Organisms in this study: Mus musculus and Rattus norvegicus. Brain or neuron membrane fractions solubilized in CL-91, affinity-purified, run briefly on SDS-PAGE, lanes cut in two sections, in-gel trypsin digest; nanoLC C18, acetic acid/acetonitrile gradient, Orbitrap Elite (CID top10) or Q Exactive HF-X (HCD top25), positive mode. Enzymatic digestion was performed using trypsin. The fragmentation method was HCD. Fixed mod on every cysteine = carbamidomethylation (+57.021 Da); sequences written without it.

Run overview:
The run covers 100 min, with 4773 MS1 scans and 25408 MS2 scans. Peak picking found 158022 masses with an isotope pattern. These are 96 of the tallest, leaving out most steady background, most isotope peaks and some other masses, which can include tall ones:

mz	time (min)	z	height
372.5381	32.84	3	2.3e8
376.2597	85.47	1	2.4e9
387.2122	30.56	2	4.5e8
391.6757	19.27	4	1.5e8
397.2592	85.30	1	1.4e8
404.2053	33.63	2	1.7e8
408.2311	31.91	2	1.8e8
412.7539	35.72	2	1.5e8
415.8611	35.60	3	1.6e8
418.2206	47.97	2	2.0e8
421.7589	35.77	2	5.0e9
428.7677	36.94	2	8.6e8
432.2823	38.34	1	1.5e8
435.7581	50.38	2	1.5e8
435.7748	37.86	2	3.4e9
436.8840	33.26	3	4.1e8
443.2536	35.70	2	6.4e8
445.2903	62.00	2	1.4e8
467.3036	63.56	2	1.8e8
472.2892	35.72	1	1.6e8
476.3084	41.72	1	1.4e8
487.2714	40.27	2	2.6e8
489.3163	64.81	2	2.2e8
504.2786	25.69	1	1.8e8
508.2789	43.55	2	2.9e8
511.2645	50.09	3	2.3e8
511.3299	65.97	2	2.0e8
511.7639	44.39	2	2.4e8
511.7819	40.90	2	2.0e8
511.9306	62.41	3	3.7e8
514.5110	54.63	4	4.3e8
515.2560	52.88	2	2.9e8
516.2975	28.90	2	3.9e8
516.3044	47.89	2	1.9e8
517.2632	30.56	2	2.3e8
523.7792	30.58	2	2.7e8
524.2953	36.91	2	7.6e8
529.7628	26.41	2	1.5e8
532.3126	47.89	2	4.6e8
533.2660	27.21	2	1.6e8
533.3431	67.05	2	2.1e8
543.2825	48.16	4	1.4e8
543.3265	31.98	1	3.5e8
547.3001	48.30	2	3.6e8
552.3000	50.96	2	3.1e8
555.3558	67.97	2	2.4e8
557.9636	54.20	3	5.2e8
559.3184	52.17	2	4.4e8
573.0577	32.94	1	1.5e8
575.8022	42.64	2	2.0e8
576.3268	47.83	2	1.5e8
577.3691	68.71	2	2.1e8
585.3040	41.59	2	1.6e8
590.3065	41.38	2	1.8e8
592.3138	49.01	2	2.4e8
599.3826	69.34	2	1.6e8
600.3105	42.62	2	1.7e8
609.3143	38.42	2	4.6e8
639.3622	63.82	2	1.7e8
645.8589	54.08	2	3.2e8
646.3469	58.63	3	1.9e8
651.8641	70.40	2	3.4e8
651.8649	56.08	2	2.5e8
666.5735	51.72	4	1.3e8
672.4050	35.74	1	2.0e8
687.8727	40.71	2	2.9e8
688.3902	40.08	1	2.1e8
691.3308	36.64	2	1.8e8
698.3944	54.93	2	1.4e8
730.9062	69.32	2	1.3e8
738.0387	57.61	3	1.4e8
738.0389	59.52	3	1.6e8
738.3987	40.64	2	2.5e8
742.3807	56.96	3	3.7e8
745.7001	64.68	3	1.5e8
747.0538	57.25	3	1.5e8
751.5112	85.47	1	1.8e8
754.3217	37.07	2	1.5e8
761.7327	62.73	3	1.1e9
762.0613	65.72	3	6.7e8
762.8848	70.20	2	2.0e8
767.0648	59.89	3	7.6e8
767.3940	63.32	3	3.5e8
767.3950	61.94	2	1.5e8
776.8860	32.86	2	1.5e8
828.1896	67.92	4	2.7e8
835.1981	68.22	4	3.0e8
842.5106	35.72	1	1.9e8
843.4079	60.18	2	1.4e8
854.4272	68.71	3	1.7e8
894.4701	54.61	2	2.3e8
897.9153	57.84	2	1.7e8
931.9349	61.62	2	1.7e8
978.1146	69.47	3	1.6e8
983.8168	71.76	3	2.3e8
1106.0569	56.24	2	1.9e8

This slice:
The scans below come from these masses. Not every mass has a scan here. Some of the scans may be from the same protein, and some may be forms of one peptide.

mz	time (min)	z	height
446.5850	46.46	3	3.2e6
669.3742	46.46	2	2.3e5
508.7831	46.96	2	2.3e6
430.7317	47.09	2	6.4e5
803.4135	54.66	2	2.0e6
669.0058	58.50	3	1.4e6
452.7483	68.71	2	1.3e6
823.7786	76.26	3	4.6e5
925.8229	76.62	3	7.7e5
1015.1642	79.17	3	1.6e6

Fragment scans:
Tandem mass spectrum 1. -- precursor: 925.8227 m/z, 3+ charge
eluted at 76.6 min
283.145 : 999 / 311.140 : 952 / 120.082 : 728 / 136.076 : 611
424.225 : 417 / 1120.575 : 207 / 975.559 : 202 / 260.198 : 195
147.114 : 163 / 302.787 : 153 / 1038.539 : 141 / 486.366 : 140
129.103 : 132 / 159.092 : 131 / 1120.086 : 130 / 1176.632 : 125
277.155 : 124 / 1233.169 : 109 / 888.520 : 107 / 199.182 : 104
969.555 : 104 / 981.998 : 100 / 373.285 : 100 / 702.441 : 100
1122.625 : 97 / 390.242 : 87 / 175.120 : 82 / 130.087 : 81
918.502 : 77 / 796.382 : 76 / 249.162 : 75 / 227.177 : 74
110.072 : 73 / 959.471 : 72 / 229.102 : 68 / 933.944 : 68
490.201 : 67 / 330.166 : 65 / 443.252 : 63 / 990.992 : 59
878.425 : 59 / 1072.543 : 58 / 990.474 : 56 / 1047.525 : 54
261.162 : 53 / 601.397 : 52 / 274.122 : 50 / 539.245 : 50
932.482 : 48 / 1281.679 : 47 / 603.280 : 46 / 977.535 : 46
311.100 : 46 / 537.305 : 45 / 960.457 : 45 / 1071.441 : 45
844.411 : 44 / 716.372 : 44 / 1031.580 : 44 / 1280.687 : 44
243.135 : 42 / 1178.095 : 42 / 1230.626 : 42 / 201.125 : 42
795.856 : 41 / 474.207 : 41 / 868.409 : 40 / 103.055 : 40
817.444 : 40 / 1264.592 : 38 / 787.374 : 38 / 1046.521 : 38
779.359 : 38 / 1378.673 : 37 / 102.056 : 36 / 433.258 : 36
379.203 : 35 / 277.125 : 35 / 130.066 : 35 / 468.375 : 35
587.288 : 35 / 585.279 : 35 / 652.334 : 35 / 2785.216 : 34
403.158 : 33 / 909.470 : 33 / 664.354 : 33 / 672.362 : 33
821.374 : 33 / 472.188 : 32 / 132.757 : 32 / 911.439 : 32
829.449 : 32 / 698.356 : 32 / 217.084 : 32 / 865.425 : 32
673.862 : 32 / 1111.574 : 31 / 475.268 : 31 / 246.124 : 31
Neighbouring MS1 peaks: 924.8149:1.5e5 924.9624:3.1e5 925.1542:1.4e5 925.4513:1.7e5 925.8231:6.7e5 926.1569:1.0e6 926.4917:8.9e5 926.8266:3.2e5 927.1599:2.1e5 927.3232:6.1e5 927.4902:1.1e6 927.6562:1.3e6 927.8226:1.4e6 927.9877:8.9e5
Best candidate: FYLLYIRPEGQDSAFSWTDLLIK
Chance of being right: 0.99
Ion assignments: immonium E (102.056) | immonium F (120.082) | y1-H2O (129.103) | y1-NH3 (130.087) | immonium Y (136.076) | y1 (147.114) | immonium W (159.092) | internal LL-CO (199.182) | internal TD (217.084) | internal LL (227.177) | internal SW-CO (246.124) | internal YL-CO (249.162) | y2 (260.198) | internal SW (274.122) | internal YL (277.155) | a2 (283.145) | b2 (311.140) | internal TDL (330.166) | y3 (373.285) | internal YLL (390.242) | b3 (424.225) | internal YIR (433.258) | internal TDLL (443.252) | y4 (486.366) | b4 (537.305) | y5 (601.397) | y12++ (698.356) | y6 (702.441) | y7 (888.520) | b7 (969.555) | y8 (975.559) | y17++ (981.998) | y18++ (1038.539) | y19-NH3++ (1111.574) | y19++ (1120.086) | y9 (1122.625) | y20++ (1176.632) | y21++ (1233.169) | y11 (1280.687) | y12-NH3 (1378.673)

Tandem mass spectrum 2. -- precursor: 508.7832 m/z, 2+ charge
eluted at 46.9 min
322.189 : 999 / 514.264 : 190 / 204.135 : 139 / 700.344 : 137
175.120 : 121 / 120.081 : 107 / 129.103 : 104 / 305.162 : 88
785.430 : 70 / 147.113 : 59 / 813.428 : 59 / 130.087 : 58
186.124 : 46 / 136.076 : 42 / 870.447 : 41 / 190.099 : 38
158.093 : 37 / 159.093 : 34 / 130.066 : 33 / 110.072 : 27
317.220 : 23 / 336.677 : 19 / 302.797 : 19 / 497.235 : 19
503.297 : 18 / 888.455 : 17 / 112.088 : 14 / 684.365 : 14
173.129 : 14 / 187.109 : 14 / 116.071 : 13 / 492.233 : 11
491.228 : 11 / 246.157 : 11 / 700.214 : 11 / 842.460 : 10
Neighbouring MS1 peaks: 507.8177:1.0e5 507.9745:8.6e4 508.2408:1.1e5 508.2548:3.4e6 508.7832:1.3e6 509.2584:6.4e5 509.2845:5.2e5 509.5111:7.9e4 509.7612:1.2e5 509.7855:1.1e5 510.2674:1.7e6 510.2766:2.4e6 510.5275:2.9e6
Best candidate: RLEDWLGK
Chance of being right: 0.99
Ion assignments: immonium R-NH3 (112.088) | y1-H2O (129.103) | y1-NH3 (130.087) | y1 (147.113) | immonium W (159.093) | y2-H2O (186.124) | y2-NH3 (187.109) | y2 (204.135) | y3 (317.220) | b4-NH3 (497.235) | y4 (503.297) | b4 (514.264) | b5 (700.344) | a6 (785.430) | b6 (813.428) | a7 (842.460) | b7 (870.447)

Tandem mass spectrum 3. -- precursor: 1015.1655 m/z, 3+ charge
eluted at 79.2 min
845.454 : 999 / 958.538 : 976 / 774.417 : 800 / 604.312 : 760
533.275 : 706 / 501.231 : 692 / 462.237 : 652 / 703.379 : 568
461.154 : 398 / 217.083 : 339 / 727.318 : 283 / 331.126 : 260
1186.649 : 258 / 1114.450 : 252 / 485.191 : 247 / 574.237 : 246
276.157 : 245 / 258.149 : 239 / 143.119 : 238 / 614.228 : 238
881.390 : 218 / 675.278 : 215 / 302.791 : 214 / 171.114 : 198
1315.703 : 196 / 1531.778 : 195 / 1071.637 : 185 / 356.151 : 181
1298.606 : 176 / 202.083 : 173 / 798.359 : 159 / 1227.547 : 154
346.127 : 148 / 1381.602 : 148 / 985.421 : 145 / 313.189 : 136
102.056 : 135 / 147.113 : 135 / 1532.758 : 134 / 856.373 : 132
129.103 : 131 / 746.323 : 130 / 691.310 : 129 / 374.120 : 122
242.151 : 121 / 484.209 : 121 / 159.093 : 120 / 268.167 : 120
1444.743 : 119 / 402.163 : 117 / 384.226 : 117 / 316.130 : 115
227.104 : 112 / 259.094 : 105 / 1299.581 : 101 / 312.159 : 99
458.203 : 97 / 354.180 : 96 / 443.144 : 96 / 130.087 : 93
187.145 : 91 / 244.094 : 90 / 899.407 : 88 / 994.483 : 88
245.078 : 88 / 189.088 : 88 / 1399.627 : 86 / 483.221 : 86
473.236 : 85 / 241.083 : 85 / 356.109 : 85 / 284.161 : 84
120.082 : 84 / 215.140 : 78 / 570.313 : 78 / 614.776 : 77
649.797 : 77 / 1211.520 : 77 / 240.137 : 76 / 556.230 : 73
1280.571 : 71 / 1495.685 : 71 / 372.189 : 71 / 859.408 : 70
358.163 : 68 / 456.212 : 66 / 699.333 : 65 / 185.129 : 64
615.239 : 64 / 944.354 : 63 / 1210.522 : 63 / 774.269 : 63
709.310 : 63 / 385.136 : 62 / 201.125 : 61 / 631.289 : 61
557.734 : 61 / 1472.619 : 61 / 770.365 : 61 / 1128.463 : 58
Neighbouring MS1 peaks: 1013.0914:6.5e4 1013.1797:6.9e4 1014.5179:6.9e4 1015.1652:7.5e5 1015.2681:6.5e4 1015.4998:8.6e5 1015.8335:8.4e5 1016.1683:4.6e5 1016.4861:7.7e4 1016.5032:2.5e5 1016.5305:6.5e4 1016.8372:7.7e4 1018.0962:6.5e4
Best candidate: AVSNEPEEEELATLSEEDIIAAVAAWEK
Chance of being right: 0.99
Ion assignments: immonium E (102.056) | y1-H2O (129.103) | y1-NH3 (130.087) | a2 (143.119) | y1 (147.113) | immonium W (159.093) | b2 (171.114) | internal LA (185.129) | internal TL-CO (187.145) | internal SE-CO (189.088) | internal LS (201.125) | internal SN (202.083) | internal TL (215.140) | internal SE (217.083) | internal EP (227.104) | b3-H2O (240.137) | internal EE-H2O (241.083) | internal AAV (242.151) | internal NE (244.094) | internal ED (245.078) | b3 (258.149) | internal EE (259.094) | y2 (276.157) | internal AAVA (313.189) | internal WE (316.130) | internal SNE (331.126) | internal SEE (346.127) | b4-H2O (354.180) | internal EED-H2O (356.109) | internal EDI (358.163) | b4 (372.189) | internal EED (374.120) | internal AAWE (458.203) | internal SEED (461.154) | y3 (462.237) | a5 (473.236) | b5-H2O (483.221) | b5-NH3 (484.209) | internal EPEE (485.191) | b5 (501.231) | y4 (533.275) | y5 (604.312) | y6 (703.379) | b7-H2O (709.310) | internal PEEEEL (727.318) | y7 (774.417) | y8 (845.454) | b8 (856.373) | y9 (958.538) | b9 (985.421) | y10 (1071.637) | b10 (1114.450) | y11 (1186.649) | b11-NH3 (1210.522) | b11-NH3 M+1 (1211.520) | b11 (1227.547) | b12-H2O (1280.571) | y12 (1315.703) | b13-H2O (1381.602) | b13 (1399.627) | y13 (1444.743) | b14-NH3 (1495.685) | y14 (1531.778)

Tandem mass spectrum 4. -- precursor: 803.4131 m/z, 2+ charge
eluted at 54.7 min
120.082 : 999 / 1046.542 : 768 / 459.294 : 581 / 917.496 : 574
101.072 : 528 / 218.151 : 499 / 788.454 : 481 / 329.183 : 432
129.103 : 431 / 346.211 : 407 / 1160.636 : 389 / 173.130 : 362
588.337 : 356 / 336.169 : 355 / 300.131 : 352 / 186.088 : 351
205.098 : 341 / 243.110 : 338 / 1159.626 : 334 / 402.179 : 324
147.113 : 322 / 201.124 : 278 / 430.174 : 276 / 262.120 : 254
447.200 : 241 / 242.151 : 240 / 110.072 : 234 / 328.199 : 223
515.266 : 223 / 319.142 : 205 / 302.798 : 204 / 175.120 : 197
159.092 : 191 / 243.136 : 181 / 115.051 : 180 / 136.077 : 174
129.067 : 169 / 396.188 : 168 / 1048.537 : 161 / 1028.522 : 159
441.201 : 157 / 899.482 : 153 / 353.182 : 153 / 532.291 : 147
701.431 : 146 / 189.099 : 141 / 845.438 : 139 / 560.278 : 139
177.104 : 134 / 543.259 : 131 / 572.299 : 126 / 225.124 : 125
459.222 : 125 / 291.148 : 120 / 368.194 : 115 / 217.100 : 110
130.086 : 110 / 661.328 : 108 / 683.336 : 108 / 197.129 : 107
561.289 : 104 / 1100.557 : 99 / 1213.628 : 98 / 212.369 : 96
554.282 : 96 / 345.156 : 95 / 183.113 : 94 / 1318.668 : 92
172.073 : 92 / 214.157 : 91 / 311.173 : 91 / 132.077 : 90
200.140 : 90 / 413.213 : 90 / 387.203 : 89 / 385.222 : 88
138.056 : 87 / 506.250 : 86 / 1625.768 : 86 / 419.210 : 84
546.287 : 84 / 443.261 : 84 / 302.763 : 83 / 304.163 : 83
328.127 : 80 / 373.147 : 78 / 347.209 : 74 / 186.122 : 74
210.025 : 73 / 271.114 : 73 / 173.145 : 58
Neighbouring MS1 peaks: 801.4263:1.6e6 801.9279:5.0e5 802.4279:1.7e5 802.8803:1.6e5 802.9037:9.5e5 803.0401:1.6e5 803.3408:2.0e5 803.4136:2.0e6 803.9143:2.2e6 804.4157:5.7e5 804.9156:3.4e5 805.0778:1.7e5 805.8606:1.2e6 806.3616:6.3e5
Best candidate: FGGGQLEESLELQAK
Chance of being right: 0.99
Ion assignments: immonium Q (101.072) | internal GG (115.051) | immonium F (120.082) | y1-H2O (129.103) | y1-NH3 (130.086) | y1 (147.113) | internal GGG (172.073) | a2 (177.104) | internal GQ (186.088) | y2-H2O (200.140) | y2-NH3 (201.124) | b2 (205.098) | internal QL-CO (214.157) | y2 (218.151) | internal LE-H2O (225.124) | internal QL (242.151) | internal GGQ (243.110) | internal LE (243.136) | b3 (262.120) | a4 (291.148) | internal GGGQ (300.131) | b4 (319.142) | y3-H2O (328.199) | y3-NH3 (329.183) | y3 (346.211) | b5-NH3 (430.174) | b5 (447.200) | y4 (459.294) | y9-NH3++ (515.266) | b6-NH3 (543.259) | y5 (588.337) | y7 (788.454) | y8-H2O (899.482) | y8 (917.496) | y9-H2O (1028.522) | y9 (1046.542) | y10 (1159.626) | y10 M+1 (1160.636)

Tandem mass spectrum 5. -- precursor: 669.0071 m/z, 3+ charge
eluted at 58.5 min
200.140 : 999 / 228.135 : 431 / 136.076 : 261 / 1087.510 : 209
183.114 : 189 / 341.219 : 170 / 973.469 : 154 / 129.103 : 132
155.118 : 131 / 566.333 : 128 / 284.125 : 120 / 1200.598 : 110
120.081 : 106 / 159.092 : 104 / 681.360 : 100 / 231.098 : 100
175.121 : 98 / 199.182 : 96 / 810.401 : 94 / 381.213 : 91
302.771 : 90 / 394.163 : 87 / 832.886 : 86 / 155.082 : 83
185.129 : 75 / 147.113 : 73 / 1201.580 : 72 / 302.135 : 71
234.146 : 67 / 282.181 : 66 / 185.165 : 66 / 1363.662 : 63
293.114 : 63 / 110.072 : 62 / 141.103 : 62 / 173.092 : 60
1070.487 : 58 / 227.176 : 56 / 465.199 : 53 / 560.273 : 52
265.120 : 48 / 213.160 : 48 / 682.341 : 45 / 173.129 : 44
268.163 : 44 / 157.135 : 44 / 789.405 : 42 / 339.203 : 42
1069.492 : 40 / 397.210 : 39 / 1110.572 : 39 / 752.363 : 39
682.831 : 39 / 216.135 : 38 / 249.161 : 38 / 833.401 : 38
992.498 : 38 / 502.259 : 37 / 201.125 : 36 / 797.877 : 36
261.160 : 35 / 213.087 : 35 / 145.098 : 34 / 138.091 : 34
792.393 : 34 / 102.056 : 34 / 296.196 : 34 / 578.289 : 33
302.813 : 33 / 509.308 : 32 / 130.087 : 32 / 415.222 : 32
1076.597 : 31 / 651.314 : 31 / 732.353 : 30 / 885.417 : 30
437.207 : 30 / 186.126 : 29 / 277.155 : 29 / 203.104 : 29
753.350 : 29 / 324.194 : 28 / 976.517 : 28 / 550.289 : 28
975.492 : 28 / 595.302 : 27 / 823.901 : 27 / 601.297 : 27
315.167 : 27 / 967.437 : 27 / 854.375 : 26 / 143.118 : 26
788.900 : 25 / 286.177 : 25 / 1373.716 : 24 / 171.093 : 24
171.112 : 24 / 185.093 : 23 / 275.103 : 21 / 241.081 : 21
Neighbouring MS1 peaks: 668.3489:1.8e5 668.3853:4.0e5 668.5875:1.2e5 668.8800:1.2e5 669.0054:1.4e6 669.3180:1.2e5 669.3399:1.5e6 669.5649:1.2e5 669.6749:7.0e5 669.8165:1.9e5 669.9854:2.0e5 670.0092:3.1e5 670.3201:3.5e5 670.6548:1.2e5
Best candidate: NLIATEYLNYEDGKFSK
Chance of being right: 0.99
Ion assignments: immonium E (102.056) | immonium F (120.081) | y1-H2O (129.103) | y1-NH3 (130.087) | immonium Y (136.076) | internal AT-CO (145.098) | y1 (147.113) | internal AT-H2O (155.082) | internal IA-CO (157.135) | internal AT (173.092) | internal IA (185.129) | internal GK (186.126) | internal LI-CO (199.182) | a2 (200.140) | internal TE-CO (203.104) | internal TE-H2O (213.087) | y2-H2O (216.135) | internal LI (227.176) | b2 (228.135) | internal TE (231.098) | y2 (234.146) | internal YL-CO (249.161) | internal EY-CO (265.120) | internal EY-H2O (275.103) | internal YL (277.155) | internal ATE-H2O (284.125) | internal IAT (286.177) | internal EY (293.114) | internal ATE (302.135) | b3-NH3 (324.194) | b3 (341.219) | y3 (381.213) | internal TEY (394.163) | internal IATE (415.222) | internal ATEY (465.199) | y4 (509.308) | y5 (566.333) | y6 (681.360) | y11++ (682.341) | y7-H2O (792.393) | y7 (810.401) | y14-H2O++ (823.901) | y14++ (832.886) | y8 (973.469) | y9-H2O (1069.492) | y9-NH3 (1070.487) | y9 (1087.510) | y10 (1200.598) | y11 (1363.662)

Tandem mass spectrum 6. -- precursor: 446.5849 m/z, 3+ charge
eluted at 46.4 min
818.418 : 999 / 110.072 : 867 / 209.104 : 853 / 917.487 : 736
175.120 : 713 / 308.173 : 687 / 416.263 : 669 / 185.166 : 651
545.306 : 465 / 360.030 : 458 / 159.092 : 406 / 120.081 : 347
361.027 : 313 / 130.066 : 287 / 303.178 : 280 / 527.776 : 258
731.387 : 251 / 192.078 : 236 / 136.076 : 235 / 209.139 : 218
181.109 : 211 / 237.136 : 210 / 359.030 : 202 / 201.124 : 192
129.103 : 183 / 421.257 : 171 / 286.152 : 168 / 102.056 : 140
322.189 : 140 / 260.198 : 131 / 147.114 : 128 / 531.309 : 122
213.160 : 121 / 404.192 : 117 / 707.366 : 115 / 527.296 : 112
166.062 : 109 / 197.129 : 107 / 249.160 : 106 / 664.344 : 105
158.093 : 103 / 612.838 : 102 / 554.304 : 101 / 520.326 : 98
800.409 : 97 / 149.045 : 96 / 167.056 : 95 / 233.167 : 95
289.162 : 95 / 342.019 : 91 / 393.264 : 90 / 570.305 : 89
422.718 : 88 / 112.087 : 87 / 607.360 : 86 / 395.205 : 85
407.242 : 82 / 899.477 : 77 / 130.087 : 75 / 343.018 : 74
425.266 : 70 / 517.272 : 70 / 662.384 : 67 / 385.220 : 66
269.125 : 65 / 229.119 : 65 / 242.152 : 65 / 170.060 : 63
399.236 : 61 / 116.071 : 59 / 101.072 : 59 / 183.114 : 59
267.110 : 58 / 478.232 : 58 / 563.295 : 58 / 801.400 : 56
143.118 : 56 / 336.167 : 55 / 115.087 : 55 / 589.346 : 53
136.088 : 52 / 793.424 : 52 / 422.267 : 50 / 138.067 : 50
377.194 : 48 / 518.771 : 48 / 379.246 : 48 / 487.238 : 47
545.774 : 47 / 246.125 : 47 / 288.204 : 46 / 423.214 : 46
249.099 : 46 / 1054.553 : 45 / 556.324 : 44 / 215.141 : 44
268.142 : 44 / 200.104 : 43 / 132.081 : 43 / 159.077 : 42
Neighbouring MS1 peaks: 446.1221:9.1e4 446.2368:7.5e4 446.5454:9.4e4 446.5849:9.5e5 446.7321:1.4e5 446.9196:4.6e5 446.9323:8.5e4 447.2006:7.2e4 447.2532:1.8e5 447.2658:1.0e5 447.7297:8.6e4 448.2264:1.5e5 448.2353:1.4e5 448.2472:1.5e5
Best candidate: LVAHVSWELQR
Chance of being right: 0.99
Ion assignments: immonium Q (101.072) | immonium E (102.056) | immonium H (110.072) | immonium R-NH3 (112.087) | y1-NH3 (158.093) | immonium W (159.092) | y1 (175.120) | internal AH-CO (181.109) | a2 (185.166) | internal AH (209.104) | internal HV-CO (209.139) | b2 (213.160) | internal HV (237.136) | internal LQ (242.152) | y2-NH3 (286.152) | y2 (303.178) | internal VAH (308.173) | a4 (393.264) | internal AHVS (395.205) | y3-NH3 (399.236) | internal VAHV (407.242) | y3 (416.263) | b4 (421.257) | y8-H2O++ (518.771) | b5 (520.326) | y4-H2O (527.296) | y8++ (527.776) | y4 (545.306) | y9++ (563.295) | b6-H2O (589.346) | b6 (607.360) | y5 (731.387) | y6-H2O (800.409) | y6 (818.418) | y7-H2O (899.477) | y7 (917.487) | y8 (1054.553)

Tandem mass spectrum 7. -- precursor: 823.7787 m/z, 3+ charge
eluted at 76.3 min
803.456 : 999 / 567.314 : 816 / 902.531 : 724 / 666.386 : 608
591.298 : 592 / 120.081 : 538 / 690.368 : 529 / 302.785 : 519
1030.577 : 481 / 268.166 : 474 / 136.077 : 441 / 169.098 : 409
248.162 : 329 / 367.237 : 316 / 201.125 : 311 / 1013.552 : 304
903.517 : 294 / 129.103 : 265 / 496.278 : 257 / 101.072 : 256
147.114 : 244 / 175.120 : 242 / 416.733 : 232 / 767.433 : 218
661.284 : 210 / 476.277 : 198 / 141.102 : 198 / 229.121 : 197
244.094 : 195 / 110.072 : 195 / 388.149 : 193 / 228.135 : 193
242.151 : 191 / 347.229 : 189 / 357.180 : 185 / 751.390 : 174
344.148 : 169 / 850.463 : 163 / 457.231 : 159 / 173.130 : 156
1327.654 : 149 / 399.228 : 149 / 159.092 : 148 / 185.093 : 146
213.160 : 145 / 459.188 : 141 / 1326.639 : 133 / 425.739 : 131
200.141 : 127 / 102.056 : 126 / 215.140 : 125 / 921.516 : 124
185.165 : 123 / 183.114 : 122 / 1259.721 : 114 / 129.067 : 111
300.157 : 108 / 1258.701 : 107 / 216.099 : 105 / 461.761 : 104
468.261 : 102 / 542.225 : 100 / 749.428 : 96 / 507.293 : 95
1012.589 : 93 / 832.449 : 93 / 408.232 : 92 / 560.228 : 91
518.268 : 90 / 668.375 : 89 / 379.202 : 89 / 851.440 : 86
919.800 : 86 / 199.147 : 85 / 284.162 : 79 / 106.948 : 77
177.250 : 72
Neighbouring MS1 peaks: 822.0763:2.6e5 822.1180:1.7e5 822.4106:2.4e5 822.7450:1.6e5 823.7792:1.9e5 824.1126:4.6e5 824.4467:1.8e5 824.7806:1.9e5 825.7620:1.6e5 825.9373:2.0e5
Best candidate: PAVVEAVTTAGSQDIQVLVDEVTK
Chance of being right: 0.99
Ion assignments: immonium Q (101.072) | immonium E (102.056) | internal AG (129.067) | y1-H2O (129.103) | a2 (141.102) | y1 (147.114) | b2 (169.098) | internal VT-CO (173.130) | internal VT-H2O (183.114) | internal VL-CO (185.165) | internal VV (199.147) | internal QV-CO (200.141) | internal VT (201.125) | internal VL (213.160) | internal SQ (216.099) | internal QV (228.135) | internal VE (229.121) | internal IQ (242.151) | internal QD (244.094) | y2 (248.162) | b3 (268.166) | internal VEA (300.157) | internal VDE (344.148) | y3 (347.229) | internal QDI (357.180) | b4 (367.237) | internal GSQD (388.149) | internal AVVE (399.228) | internal LVDE (457.231) | y4 (476.277) | b5 (496.278) | b6 (567.314) | y5 (591.298) | b7 (666.386) | y6 (690.368) | b8-H2O (749.428) | b8 (767.433) | y7 (803.456) | b9-H2O (850.463) | y8 (902.531) | b10-H2O (921.516) | y9-NH3 (1013.552) | y9 (1030.577) | y11 (1258.701) | b14 (1326.639) | b14 M+1 (1327.654)

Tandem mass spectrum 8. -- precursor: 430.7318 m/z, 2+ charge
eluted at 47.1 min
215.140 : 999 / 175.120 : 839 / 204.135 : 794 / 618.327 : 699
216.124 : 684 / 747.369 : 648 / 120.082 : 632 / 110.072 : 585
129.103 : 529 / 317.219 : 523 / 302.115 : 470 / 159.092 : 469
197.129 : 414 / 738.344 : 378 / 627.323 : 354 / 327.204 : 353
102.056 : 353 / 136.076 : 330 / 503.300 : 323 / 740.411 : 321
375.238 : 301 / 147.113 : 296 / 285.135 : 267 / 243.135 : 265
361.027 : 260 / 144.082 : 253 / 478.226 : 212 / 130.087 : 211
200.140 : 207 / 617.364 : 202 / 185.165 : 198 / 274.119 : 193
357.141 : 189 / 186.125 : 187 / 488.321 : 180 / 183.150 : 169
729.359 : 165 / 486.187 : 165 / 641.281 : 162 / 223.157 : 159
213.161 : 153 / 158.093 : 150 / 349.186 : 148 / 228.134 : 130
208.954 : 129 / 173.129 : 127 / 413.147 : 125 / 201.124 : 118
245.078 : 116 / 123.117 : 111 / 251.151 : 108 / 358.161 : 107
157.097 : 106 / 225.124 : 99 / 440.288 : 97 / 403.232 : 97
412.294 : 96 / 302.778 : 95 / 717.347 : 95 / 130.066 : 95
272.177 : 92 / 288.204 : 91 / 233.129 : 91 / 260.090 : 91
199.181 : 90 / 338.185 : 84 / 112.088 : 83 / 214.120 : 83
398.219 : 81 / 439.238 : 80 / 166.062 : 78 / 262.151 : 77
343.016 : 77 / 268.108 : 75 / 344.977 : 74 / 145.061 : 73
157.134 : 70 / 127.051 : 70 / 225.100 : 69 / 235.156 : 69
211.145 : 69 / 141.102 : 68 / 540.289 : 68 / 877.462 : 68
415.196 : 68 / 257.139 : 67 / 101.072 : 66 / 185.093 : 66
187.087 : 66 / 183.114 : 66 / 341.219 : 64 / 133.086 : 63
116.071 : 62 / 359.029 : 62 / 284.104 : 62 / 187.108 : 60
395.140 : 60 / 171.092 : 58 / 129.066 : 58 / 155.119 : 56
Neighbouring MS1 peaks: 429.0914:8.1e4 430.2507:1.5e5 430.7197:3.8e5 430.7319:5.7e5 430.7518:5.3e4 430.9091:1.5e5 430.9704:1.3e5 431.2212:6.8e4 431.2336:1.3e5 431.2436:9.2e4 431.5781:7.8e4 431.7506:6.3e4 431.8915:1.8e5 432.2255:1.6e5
Against scan 2, the neutral mass is about 156.10 Da lighter. The peaks in common include that scan's y1, y2, y3 and y4. Shifted by that mass: that scan's b4 to 358.161 (b3 here).
Best candidate: LEDWLGK
Chance of being right: 0.99
Ion assignments: immonium E (102.056) | y1-H2O (129.103) | y1-NH3 (130.087) | y1 (147.113) | immonium W (159.092) | y2-H2O (186.125) | y2-NH3 (187.108) | y2 (204.135) | a2 (215.140) | b2-H2O (225.124) | b2 (243.135) | y3 (317.219) | b3 (358.161) | internal DWL (415.196) | y4 (503.300) | y5 (618.327) | y6-H2O (729.359) | y6 (747.369)

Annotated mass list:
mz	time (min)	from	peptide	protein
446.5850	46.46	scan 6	LVAHVSWELQR	Mars1
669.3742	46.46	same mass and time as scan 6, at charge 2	LVAHVSWELQR	Mars1
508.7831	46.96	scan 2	RLEDWLGK	Mars1
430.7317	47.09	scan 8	LEDWLGK	Mars1
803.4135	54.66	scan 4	FGGGQLEESLELQAK	Mars1
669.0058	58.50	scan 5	NLIATEYLNYEDGKFSK	Mars1
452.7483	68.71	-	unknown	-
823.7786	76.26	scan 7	PAVVEAVTTAGSQDIQVLVDEVTK	Mars1
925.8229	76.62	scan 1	FYLLYIRPEGQDSAFSWTDLLIK	Mars1
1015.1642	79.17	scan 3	AVSNEPEEEELATLSEEDIIAAVAAWEK	Mars1

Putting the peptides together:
- Scans 1, 2, 3, 4, 5, 6, 7 and 8: 8 peptides of Methionine--tRNA ligase, cytoplasmic (Mars1, A0A8I5ZKR4, Rattus norvegicus). These scans cover residues 217-244, 462-469, 582-598, 621-643, 683-693, 819-833 and 838-861 of its 910 residues.